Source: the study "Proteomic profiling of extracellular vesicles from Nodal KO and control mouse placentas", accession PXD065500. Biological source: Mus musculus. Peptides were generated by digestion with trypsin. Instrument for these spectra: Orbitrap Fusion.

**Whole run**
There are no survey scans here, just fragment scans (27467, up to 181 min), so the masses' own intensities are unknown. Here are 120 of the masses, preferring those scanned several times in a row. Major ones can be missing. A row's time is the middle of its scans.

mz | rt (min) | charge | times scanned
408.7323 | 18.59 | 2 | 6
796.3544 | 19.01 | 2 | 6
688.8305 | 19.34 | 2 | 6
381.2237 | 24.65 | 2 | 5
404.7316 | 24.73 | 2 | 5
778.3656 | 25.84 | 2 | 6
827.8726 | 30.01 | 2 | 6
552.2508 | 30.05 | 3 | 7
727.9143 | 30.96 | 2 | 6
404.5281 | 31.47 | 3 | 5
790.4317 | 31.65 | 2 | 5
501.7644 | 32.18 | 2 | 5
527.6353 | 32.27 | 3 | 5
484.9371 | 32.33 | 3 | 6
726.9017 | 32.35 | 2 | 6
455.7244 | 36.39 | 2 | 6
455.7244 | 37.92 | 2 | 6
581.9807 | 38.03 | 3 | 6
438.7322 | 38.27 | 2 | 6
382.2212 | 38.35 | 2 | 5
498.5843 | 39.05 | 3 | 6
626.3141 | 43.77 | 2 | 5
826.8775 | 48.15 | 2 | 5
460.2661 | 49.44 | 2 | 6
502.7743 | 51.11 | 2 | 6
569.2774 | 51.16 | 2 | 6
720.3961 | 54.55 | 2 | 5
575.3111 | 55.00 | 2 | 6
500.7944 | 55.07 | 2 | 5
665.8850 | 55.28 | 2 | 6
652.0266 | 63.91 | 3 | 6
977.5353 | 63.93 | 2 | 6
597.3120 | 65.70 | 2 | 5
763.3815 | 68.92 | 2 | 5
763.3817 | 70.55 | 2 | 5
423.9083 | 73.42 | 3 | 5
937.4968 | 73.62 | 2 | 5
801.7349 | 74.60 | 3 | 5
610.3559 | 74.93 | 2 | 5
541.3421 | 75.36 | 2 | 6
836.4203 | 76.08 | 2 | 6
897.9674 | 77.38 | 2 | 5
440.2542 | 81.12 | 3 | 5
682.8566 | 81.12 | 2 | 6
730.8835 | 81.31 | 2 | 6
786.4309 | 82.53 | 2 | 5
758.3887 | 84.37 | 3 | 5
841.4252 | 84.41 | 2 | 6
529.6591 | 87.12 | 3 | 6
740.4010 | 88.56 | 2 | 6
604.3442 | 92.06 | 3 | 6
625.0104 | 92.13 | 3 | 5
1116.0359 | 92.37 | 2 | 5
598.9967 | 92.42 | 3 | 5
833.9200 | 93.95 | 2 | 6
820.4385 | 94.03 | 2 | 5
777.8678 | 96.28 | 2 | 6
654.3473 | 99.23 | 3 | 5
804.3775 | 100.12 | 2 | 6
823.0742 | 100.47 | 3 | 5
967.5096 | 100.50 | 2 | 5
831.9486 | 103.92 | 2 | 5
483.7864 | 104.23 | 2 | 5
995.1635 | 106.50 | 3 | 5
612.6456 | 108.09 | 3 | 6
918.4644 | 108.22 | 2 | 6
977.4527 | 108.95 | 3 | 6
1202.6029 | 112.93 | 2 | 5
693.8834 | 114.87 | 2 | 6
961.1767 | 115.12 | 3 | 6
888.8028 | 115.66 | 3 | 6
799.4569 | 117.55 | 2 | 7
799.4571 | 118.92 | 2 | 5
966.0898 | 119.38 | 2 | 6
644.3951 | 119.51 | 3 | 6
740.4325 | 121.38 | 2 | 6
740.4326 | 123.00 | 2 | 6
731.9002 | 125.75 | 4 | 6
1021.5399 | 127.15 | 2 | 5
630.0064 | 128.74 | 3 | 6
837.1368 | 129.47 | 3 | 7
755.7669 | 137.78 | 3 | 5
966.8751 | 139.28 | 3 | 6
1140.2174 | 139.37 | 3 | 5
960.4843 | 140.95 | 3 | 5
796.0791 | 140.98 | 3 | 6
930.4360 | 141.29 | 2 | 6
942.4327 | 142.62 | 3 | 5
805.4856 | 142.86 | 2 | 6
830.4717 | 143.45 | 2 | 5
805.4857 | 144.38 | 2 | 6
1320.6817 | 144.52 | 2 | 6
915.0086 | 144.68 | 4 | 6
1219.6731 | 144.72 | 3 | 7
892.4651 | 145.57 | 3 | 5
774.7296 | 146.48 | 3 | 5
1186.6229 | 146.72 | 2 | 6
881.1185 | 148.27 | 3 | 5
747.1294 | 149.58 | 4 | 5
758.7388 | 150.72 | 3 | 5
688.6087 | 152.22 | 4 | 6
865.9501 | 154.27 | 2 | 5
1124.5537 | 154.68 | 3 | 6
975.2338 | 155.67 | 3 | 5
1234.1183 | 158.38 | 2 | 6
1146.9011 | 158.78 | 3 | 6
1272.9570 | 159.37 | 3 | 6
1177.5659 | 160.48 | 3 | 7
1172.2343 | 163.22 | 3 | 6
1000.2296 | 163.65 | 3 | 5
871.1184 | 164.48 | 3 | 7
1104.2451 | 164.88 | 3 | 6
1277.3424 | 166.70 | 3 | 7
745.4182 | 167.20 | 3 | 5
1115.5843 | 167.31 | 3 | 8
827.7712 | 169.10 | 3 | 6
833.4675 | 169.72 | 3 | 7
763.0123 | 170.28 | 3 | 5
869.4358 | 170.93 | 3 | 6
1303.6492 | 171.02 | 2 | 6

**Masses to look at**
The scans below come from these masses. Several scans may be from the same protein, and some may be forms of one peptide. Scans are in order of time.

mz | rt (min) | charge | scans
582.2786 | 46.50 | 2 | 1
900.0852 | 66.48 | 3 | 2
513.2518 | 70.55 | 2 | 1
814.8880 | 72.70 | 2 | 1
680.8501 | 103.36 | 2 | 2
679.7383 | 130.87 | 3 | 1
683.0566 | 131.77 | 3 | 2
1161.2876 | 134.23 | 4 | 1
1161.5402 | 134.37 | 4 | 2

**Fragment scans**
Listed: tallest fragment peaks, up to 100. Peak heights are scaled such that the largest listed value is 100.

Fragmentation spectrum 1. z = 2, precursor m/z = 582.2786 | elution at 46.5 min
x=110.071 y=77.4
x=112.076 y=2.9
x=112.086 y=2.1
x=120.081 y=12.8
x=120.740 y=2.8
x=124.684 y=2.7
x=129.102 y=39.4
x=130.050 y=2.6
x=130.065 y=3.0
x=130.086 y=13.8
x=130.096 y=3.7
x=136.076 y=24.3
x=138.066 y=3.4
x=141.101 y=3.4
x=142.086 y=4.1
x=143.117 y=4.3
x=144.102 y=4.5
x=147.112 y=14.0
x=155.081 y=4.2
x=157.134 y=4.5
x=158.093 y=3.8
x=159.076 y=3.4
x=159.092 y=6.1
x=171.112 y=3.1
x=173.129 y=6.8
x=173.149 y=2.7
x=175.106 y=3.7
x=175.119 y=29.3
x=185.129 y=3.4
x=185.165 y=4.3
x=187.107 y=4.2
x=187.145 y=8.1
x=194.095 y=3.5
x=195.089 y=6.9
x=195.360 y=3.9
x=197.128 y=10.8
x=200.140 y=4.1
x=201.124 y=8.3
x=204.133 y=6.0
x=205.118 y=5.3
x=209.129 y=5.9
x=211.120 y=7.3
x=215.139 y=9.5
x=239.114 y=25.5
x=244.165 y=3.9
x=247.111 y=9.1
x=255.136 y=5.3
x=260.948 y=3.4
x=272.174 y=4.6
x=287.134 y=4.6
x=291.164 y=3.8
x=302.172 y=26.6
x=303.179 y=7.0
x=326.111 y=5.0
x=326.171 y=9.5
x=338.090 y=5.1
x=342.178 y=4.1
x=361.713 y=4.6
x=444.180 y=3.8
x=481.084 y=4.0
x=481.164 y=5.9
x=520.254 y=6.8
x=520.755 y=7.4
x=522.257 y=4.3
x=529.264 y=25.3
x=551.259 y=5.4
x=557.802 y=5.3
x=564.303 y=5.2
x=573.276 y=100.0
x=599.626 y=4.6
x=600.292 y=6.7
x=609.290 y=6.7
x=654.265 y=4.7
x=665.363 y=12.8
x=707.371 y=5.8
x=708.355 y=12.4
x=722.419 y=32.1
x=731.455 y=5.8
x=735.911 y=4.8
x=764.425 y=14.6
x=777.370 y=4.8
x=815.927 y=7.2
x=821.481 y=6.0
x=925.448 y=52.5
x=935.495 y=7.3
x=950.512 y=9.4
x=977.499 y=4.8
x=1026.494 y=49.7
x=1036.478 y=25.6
Marked peaks: [(175.119, "y1"), (665.363, "y5"), (764.425, "y6"), (925.448, "y7"), (1026.494, "y8"), (239.114, "b2"), (158.093, "y1-NH3"), (287.134, "y2-NH3"), (211.120, "a2"), (573.276, "p-H2O++"), (173.129, "internal-VT-CO"), (201.124, "internal-VT"), (110.071, "imm(H)"), (112.086, "imm(R-NH3)"), (120.081, "imm(F)")]
Call: HTC[+58.0055]VTFLER
Posterior probability: 90%
Source protein: Bone morphogenetic protein 1 (Bmp1, P98063)

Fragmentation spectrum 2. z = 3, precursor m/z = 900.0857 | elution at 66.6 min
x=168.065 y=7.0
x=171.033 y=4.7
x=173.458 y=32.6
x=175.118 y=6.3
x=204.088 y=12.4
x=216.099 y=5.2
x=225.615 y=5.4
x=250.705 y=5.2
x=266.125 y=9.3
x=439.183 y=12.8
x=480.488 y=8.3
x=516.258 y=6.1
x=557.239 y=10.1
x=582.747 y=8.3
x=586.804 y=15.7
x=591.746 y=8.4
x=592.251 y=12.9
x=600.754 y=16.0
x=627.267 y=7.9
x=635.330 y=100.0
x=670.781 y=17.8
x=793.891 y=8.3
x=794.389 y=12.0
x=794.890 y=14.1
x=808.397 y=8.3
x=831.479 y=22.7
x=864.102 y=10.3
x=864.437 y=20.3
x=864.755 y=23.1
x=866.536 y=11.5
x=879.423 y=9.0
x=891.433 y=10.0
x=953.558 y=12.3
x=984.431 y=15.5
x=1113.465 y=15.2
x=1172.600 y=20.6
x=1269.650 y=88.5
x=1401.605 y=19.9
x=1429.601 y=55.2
Marked peaks: [(831.479, "y7"), (1172.600, "y10"), (586.804, "y10++"), (1269.650, "y11"), (635.330, "y11++"), (984.431, "b10"), (1113.465, "b11"), (557.239, "b11++"), (600.754, "b12++"), (1429.601, "b15"), (591.746, "b12-H2O++"), (627.267, "b13-H2O++"), (670.781, "b14-H2O++"), (216.099, "a3"), (1401.605, "a15"), (439.183, "internal-PPED")]
Call: AGDGRPC[+58.0055]PTAESASAPPEDPNVNFLK
Posterior probability: 60%
Source protein: Sequestosome-1 (Sqstm1, Q64337), if the peptide is right

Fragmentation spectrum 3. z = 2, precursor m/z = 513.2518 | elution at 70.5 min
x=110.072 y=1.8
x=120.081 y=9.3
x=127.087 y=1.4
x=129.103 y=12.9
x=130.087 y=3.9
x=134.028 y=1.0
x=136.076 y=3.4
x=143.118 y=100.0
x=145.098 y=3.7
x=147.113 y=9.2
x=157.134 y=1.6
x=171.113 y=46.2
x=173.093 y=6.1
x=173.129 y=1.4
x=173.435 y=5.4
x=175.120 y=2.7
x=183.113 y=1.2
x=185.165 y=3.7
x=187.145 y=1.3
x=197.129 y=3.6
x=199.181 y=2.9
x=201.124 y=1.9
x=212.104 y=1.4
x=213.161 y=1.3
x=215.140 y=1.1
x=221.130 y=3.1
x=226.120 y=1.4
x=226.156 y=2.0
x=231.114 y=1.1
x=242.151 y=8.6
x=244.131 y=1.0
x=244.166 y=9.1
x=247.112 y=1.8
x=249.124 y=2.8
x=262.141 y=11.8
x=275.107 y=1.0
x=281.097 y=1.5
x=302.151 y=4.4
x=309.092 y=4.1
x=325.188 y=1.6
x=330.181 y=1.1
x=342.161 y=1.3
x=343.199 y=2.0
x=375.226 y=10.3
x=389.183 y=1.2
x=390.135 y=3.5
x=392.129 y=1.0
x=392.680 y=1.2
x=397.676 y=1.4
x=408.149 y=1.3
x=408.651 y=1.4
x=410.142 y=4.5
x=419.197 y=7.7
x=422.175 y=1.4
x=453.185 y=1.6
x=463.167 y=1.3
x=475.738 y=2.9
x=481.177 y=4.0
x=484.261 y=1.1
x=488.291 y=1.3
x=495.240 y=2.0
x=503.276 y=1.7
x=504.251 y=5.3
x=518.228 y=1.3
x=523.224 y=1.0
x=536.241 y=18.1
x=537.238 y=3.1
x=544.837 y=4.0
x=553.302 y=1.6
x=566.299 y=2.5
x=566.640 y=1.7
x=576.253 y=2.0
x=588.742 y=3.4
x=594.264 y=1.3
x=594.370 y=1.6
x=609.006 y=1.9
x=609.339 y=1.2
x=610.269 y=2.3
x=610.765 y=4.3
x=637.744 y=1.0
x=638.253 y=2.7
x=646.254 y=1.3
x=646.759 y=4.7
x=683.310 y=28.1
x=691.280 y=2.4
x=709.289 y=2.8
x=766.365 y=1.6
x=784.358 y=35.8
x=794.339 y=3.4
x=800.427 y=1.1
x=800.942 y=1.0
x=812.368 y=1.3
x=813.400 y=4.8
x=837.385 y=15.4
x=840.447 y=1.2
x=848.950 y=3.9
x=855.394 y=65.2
Marked peaks: [(147.113, "y1"), (262.141, "y2"), (375.226, "y3"), (536.241, "y4"), (683.310, "y5"), (342.161, "y5++"), (784.358, "y6"), (392.680, "y6++"), (855.394, "y7"), (171.113, "b2"), (242.151, "b3"), (343.199, "b4"), (129.103, "y1-H2O"), (130.087, "y1-NH3"), (244.131, "y2-H2O"), (518.228, "y4-H2O"), (837.385, "y7-H2O"), (419.197, "y7-H2O++"), (475.738, "y8-H2O++"), (325.188, "b4-H2O"), (143.118, "a2"), (504.251, "p-H2O++"), (145.098, "internal-AT-CO"), (173.093, "internal-AT"), (221.130, "internal-TF-CO"), (231.114, "internal-TF-H2O"), (247.112, "internal-C[+58.0055]L-CO"), (249.124, "internal-TF"), (275.107, "internal-C[+58.0055]L"), (281.097, "internal-FC[+58.0055]-CO"), (309.092, "internal-FC[+58.0055]"), (390.135, "internal-C[+58.0055]LD"), (392.129, "internal-TFC[+58.0055]-H2O"), (410.142, "internal-TFC[+58.0055]"), (422.175, "internal-FC[+58.0055]L"), (481.177, "internal-ATFC[+58.0055]"), (523.224, "internal-TFC[+58.0055]L"), (120.081, "imm(F)"), (537.238, "y4 M+1")]
Call: GLATFC[+58.0055]LDK
Posterior probability: 90%
Source protein: Membrane-associated progesterone receptor component 1 (Pgrmc1, O55022) (or a close relative)

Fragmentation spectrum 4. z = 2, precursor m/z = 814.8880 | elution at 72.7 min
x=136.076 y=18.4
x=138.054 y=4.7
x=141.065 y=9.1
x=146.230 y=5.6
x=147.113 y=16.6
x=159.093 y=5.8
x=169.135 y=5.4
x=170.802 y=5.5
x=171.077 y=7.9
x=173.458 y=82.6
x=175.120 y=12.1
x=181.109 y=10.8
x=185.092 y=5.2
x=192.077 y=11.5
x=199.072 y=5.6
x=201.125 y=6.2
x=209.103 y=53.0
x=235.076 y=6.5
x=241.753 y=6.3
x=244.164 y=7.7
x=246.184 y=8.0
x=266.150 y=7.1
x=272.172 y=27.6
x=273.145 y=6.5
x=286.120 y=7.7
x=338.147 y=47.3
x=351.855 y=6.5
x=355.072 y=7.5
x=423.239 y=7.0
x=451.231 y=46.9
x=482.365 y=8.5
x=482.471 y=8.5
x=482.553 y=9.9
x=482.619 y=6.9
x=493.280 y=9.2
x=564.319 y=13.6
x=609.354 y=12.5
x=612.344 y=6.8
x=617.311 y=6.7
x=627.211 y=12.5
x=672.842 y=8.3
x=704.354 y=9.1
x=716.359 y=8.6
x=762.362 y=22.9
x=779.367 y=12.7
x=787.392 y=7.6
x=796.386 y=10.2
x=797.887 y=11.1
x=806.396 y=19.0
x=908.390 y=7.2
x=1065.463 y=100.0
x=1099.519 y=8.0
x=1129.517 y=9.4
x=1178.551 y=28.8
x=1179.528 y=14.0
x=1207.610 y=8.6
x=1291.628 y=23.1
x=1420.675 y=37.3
Marked peaks: [(147.113, "y1"), (627.211, "y5"), (1065.463, "y9"), (1178.551, "y10"), (1291.628, "y11"), (1420.675, "y12"), (779.367, "y13++"), (209.103, "b2"), (338.147, "b3"), (451.231, "b4"), (564.319, "b5"), (201.125, "y2-NH3"), (181.109, "a2"), (423.239, "a4"), (493.280, "internal-HEIL")]
Call: AHEILPELVC[+58.0055]C[+58.0055]SAK
Posterior probability: 90%
Source protein: T-complex protein 1 subunit theta (Cct8, P42932)

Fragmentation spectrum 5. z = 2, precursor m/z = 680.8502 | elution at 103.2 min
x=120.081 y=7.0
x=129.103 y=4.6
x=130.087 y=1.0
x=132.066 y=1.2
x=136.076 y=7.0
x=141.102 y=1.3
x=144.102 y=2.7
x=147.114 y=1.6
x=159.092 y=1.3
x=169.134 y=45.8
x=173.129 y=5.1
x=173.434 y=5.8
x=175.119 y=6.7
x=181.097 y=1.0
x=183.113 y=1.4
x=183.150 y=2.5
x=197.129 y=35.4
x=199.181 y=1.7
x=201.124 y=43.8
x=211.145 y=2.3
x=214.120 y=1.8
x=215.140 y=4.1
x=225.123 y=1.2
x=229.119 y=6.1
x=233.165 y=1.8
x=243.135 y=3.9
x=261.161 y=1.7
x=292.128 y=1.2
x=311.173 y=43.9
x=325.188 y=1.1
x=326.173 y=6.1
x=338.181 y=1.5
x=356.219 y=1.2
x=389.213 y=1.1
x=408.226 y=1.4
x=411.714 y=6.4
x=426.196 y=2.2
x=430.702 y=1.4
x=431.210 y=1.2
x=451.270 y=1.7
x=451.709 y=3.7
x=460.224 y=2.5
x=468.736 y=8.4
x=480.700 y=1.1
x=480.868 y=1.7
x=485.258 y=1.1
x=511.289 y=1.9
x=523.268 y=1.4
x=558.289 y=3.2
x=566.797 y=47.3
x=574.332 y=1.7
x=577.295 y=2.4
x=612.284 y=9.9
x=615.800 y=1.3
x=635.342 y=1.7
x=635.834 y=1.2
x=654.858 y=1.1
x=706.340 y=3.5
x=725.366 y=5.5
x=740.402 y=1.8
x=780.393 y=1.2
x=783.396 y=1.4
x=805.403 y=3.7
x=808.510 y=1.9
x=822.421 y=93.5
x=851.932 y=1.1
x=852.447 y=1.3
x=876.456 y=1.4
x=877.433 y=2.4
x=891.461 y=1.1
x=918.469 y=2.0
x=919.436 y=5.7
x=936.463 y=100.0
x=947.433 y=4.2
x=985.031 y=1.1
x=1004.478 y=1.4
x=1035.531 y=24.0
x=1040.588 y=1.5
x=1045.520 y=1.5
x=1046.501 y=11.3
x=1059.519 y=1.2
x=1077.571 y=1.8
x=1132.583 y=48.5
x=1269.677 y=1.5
Marked peaks: [(175.119, "y1"), (338.181, "y2"), (451.270, "y3"), (612.284, "y4"), (725.366, "y5"), (822.421, "y6"), (411.714, "y6++"), (936.463, "y7"), (468.736, "y7++"), (1035.531, "y8"), (1132.583, "y9"), (566.797, "y9++"), (229.119, "b2"), (326.173, "b3"), (919.436, "y7-NH3"), (460.224, "y7-NH3++"), (201.124, "a2"), (169.134, "internal-PV-CO"), (183.150, "internal-IP-CO"), (197.129, "internal-PV"), (211.145, "internal-IP"), (214.120, "internal-VN"), (311.173, "internal-PVN"), (325.188, "internal-NPL"), (408.226, "internal-PVNP"), (136.076, "imm(Y)")]
Call: DIPVNPLC[+58.0055]IYR
Posterior probability: 90%
Source protein: Antithrombin-III (Serpinc1, P32261)

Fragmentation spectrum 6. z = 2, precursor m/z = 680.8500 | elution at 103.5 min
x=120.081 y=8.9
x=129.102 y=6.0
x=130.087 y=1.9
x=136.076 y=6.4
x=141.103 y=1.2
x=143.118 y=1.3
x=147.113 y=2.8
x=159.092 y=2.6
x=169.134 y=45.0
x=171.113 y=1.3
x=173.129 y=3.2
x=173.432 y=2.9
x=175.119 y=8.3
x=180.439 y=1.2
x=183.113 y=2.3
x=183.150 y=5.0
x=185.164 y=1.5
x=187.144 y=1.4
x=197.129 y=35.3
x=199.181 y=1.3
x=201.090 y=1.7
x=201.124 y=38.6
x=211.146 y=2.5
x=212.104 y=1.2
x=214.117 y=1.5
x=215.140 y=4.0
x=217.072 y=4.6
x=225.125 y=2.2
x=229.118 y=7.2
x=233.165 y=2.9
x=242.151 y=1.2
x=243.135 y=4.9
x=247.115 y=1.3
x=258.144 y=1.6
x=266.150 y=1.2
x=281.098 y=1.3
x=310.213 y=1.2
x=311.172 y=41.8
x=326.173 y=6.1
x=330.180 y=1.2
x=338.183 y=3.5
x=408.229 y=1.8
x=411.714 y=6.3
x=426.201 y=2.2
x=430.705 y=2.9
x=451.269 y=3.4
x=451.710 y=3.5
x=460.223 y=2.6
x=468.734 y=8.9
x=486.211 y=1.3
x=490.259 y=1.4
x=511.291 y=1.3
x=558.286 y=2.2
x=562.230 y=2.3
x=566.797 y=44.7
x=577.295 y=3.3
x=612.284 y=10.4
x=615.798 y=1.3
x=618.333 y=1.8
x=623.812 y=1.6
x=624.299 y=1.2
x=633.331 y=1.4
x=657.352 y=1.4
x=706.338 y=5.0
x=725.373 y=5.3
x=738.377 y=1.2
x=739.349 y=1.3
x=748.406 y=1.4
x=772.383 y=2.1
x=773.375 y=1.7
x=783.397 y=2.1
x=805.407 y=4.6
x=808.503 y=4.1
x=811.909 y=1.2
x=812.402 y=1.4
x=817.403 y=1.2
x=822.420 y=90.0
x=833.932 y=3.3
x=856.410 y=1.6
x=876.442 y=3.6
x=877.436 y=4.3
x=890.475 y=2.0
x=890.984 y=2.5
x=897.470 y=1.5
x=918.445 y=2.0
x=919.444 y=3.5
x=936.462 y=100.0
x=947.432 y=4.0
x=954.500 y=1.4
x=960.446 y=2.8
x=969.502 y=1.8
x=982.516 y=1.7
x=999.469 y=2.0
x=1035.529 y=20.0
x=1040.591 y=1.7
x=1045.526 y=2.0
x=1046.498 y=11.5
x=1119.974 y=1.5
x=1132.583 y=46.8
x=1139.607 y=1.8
Same precursor as scan 5 and at about the same time. Recurring here: that scan's y5, y6, y6++, y7, y7++, y8, y9 and y9++.
Marked peaks: [(175.119, "y1"), (338.183, "y2"), (451.269, "y3"), (612.284, "y4"), (725.373, "y5"), (822.420, "y6"), (411.714, "y6++"), (936.462, "y7"), (468.734, "y7++"), (1035.529, "y8"), (1132.583, "y9"), (566.797, "y9++"), (229.118, "b2"), (326.173, "b3"), (919.444, "y7-NH3"), (460.223, "y7-NH3++"), (558.286, "y9-NH3++"), (618.333, "b6-H2O"), (201.124, "a2"), (169.134, "internal-PV-CO"), (183.150, "internal-IP-CO"), (197.129, "internal-PV"), (211.146, "internal-IP"), (212.104, "internal-NP"), (214.117, "internal-VN"), (310.213, "internal-IPV"), (311.172, "internal-PVN"), (408.229, "internal-PVNP"), (486.211, "internal-NPLC[+58.0055]"), (136.076, "imm(Y)")]
Call: DIPVNPLC[+58.0055]IYR
Posterior probability: 90%
Source protein: Antithrombin-III (Serpinc1, P32261)

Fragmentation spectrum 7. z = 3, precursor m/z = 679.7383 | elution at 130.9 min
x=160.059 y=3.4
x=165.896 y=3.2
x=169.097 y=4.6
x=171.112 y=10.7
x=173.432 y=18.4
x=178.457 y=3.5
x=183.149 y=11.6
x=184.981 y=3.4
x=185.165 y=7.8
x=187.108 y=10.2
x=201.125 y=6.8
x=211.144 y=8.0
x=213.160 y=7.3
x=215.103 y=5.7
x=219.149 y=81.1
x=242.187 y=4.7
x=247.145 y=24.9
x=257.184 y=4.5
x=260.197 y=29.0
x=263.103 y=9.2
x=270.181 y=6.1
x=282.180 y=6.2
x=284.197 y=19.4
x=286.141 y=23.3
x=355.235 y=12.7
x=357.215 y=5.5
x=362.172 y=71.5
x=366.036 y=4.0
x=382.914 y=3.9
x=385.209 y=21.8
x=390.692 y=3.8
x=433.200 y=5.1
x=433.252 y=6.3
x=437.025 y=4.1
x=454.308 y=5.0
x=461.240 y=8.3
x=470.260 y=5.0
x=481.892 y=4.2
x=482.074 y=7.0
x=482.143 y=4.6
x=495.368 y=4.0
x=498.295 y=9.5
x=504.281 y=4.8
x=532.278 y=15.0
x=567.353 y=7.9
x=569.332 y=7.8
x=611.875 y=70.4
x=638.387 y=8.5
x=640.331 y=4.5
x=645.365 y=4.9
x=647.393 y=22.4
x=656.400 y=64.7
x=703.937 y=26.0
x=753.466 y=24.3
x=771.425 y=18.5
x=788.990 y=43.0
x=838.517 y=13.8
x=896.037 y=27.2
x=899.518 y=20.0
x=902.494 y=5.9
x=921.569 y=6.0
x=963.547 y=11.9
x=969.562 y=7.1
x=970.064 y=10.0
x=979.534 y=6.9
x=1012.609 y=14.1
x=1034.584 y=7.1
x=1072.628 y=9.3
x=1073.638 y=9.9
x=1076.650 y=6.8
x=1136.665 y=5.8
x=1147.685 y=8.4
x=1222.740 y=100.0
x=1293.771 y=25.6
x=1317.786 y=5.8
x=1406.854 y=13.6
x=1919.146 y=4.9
Marked peaks: [(260.197, "y2"), (656.400, "y6"), (771.425, "y7"), (899.518, "y8"), (1012.609, "y9"), (1222.740, "y11"), (611.875, "y11++"), (1293.771, "y12"), (647.393, "y12++"), (1406.854, "y13"), (703.937, "y13++"), (753.466, "y14++"), (788.990, "y15++"), (838.517, "y16++"), (896.037, "y17++"), (969.562, "y18++"), (247.145, "b2"), (362.172, "b3"), (461.240, "b4"), (532.278, "b5"), (242.187, "y2-H2O"), (357.215, "y3-H2O"), (638.387, "y6-H2O"), (498.295, "y9-NH3++"), (219.149, "a2"), (433.252, "a4"), (504.281, "a5"), (169.097, "internal-AP"), (171.112, "internal-VA"), (183.149, "internal-PL-CO"), (185.165, "internal-VL-CO"), (187.108, "internal-DV-CO"), (211.144, "internal-PL"), (213.160, "internal-VL"), (215.103, "internal-DV"), (263.103, "internal-FD"), (270.181, "internal-VAV"), (282.180, "internal-LAP"), (284.197, "internal-AVL"), (286.141, "internal-DVA"), (355.235, "internal-AVLA"), (385.209, "internal-DVAV"), (567.353, "internal-PLLKD"), (970.064, "y18++ M+1")]
Call: VFDVAVLAPLLKDPALDLK
Posterior probability: 99%
Source protein: Carbohydrate sulfotransferase 2 (Chst2, Q80WV3)

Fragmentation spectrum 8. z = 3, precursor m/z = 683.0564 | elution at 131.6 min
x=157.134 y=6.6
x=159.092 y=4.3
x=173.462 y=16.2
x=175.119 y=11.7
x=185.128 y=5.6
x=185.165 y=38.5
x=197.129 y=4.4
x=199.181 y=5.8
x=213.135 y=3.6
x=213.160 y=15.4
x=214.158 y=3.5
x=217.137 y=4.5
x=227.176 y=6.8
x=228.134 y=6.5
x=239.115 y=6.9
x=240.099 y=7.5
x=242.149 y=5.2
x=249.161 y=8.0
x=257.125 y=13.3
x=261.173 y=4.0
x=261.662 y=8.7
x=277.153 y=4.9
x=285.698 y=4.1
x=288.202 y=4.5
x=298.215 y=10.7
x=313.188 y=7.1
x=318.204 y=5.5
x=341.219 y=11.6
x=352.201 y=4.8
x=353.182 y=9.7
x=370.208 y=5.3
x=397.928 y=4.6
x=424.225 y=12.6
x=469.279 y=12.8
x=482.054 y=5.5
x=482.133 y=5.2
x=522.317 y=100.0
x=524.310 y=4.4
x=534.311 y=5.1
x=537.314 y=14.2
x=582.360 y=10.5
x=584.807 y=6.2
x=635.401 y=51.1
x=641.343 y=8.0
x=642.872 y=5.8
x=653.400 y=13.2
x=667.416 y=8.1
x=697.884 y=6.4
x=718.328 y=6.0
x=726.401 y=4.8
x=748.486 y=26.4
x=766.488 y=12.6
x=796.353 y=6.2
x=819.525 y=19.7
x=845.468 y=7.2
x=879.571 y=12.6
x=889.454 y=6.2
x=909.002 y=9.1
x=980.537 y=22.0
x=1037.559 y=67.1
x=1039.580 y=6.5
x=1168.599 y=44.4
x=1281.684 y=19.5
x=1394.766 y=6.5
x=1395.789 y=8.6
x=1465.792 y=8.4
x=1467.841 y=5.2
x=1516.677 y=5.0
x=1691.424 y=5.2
Marked peaks: [(175.119, "y1"), (288.202, "y2"), (213.135, "y3++"), (522.317, "y4"), (261.662, "y4++"), (635.401, "y5"), (318.204, "y5++"), (748.486, "y6"), (819.525, "y7"), (980.537, "y8"), (1037.559, "y9"), (1168.599, "y10"), (584.807, "y10++"), (1281.684, "y11"), (641.343, "y11++"), (1394.766, "y12"), (697.884, "y12++"), (1465.792, "y13"), (213.160, "b2"), (341.219, "b3"), (469.279, "b4"), (582.360, "b5"), (653.400, "b6"), (766.488, "b7"), (879.571, "b8"), (845.468, "y15-NH3++"), (185.165, "a2"), (157.134, "internal-IA-CO"), (185.128, "internal-IA"), (199.181, "internal-IL-CO"), (214.158, "internal-QI-CO"), (227.176, "internal-IL"), (228.134, "internal-VQ"), (242.149, "internal-QI"), (257.125, "internal-QQ"), (298.215, "internal-IAI"), (313.188, "internal-QIA"), (370.208, "internal-QQI"), (1395.789, "y12 M+1")]
Call: IVQQIAILMGC[+58.0055]AILPHLR
Posterior probability: 90%
Source protein: Splicing factor 3B subunit 1 (Sf3b1, Q99NB9)

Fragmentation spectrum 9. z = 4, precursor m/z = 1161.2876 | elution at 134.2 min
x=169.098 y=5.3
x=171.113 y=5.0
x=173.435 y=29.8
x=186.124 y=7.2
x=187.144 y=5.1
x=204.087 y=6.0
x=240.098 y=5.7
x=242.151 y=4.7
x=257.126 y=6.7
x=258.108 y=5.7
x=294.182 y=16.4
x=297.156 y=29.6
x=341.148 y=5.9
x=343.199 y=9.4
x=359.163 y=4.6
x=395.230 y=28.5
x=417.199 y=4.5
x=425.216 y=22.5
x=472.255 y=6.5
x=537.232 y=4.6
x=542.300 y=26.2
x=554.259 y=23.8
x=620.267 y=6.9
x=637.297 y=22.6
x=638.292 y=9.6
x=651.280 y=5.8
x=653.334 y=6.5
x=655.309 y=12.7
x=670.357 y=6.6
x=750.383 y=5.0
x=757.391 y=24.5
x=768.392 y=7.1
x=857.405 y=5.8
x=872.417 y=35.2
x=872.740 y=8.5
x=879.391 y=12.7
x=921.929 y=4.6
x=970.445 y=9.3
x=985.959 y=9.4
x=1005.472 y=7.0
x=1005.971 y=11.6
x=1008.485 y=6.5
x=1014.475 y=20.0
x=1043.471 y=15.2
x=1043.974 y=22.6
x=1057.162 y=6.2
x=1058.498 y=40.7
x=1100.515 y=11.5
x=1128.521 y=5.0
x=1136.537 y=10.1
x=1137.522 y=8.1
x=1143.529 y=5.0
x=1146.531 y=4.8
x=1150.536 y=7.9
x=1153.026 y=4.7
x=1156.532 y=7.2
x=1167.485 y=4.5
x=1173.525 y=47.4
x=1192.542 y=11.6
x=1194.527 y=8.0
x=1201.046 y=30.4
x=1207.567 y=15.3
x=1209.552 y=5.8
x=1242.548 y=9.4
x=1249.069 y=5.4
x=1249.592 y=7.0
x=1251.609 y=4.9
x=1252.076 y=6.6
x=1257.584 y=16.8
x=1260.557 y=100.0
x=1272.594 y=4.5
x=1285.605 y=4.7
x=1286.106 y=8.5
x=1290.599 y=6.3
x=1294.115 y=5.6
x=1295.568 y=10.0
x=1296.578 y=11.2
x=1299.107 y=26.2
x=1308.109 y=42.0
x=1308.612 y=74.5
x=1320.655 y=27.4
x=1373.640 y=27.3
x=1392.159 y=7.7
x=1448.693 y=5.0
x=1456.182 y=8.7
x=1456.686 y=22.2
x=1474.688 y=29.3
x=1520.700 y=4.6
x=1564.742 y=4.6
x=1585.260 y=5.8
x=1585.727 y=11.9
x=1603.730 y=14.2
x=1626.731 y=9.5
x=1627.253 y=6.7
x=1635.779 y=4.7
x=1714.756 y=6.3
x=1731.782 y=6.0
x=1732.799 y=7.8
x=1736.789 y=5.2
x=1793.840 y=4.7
Against scan 3, this peptide measures about 3616.63 Da heavier. Recurring here: that scan's b2, b3 and b4.
Marked peaks: [(294.182, "y2"), (395.230, "y3"), (542.300, "y4"), (670.357, "y5"), (757.391, "y6"), (872.417, "y7"), (1058.498, "y8"), (1173.525, "y9"), (1260.557, "y10"), (1373.640, "y11"), (1474.688, "y12"), (1603.730, "y13"), (1731.782, "y14"), (1014.475, "y17++"), (171.113, "b2"), (242.151, "b3"), (343.199, "b4"), (651.280, "b6"), (879.391, "b8"), (1136.537, "b10"), (1207.567, "b11"), (1320.655, "b12"), (985.959, "b17++"), (1043.471, "b18++"), (1143.529, "b20++"), (1201.046, "b21++"), (1257.584, "b22++"), (1308.109, "b23++"), (1392.159, "b25++"), (1456.182, "b26++"), (653.334, "y5-NH3"), (1242.548, "y10-H2O"), (1456.686, "y12-H2O"), (1585.727, "y13-H2O"), (1714.756, "y14-NH3"), (1005.472, "y17-H2O++"), (472.255, "b5-H2O"), (1249.069, "b22-NH3++"), (1299.107, "b23-H2O++"), (1626.731, "b29-NH3++"), (169.098, "internal-PA"), (240.098, "internal-QE-H2O"), (257.126, "internal-QQ"), (258.108, "internal-QE"), (297.156, "internal-PAQ"), (341.148, "internal-QET-H2O"), (359.163, "internal-QET"), (417.199, "internal-SDLT"), (425.216, "internal-PAQQ"), (554.259, "internal-PAQQE"), (655.309, "internal-PAQQET"), (1005.971, "y17-H2O++ M+1"), (1043.974, "b18++ M+1"), (1137.522, "b10 M+1"), (1249.592, "b22-NH3++ M+1"), (1308.612, "b23++ M+1"), (1627.253, "b29-NH3++ M+1"), (1732.799, "y14 M+1")]
Call: GLATFC[+58.0055]LDKEALKDEYDDLSDLTPAQQETLSDWDSQFTFK
Posterior probability: 90%
Source protein: Membrane-associated progesterone receptor component 1 (Pgrmc1, O55022)

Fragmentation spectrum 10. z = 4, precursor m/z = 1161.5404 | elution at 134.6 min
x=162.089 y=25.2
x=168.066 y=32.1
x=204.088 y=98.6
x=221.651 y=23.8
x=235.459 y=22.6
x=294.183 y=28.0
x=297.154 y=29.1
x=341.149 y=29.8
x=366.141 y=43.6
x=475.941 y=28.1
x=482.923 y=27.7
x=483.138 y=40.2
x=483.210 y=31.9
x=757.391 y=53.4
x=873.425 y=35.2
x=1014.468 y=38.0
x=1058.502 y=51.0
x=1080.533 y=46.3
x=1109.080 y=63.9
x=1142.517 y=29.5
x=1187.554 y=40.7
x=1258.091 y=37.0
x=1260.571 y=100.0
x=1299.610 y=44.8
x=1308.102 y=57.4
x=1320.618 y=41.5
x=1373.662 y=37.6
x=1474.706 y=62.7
Marked peaks: [(294.183, "y2"), (757.391, "y6"), (1058.502, "y8"), (1260.571, "y10"), (1373.662, "y11"), (1474.706, "y12"), (1014.468, "y17++"), (1320.618, "b12"), (1308.102, "b23++"), (1299.610, "b23-NH3++"), (297.154, "internal-PAQ")]
Call: GLATFC[+58.0055]LDKEALKDEYDDLSDLTPAQQETLSDWDSQFTFK isolated at M+1
Posterior probability: 60%
Source protein: Membrane-associated progesterone receptor component 1 (Pgrmc1, O55022), if the peptide is right

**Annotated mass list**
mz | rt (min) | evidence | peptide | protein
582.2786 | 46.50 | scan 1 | HTC[+58.0055]VTFLER | Bmp1
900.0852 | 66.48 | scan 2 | AGDGRPC[+58.0055]PTAESASAPPEDPNVNFLK (uncertain) | Sqstm1, if the peptide is right
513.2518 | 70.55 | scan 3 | GLATFC[+58.0055]LDK | Pgrmc1 (or a close relative)
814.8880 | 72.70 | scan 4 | AHEILPELVC[+58.0055]C[+58.0055]SAK | Cct8
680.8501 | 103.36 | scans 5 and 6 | DIPVNPLC[+58.0055]IYR | Serpinc1
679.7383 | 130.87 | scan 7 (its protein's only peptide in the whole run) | VFDVAVLAPLLKDPALDLK | Chst2 (rests on one peptide)
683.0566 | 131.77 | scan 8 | IVQQIAILMGC[+58.0055]AILPHLR | Sf3b1
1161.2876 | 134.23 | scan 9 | GLATFC[+58.0055]LDKEALKDEYDDLSDLTPAQQETLSDWDSQFTFK | Pgrmc1
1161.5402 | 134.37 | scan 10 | GLATFC[+58.0055]LDKEALKDEYDDLSDLTPAQQETLSDWDSQFTFK isolated at M+1 (uncertain) | Pgrmc1, if the peptide is right

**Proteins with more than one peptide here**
- Scans 3 and 9: 2 peptides of Membrane-associated progesterone receptor component 1 (Pgrmc1, O55022). These scans cover residues 124-163 of its 195 residues. 1 of the peptides could also come from a close relative. Scan 10 may belong here too.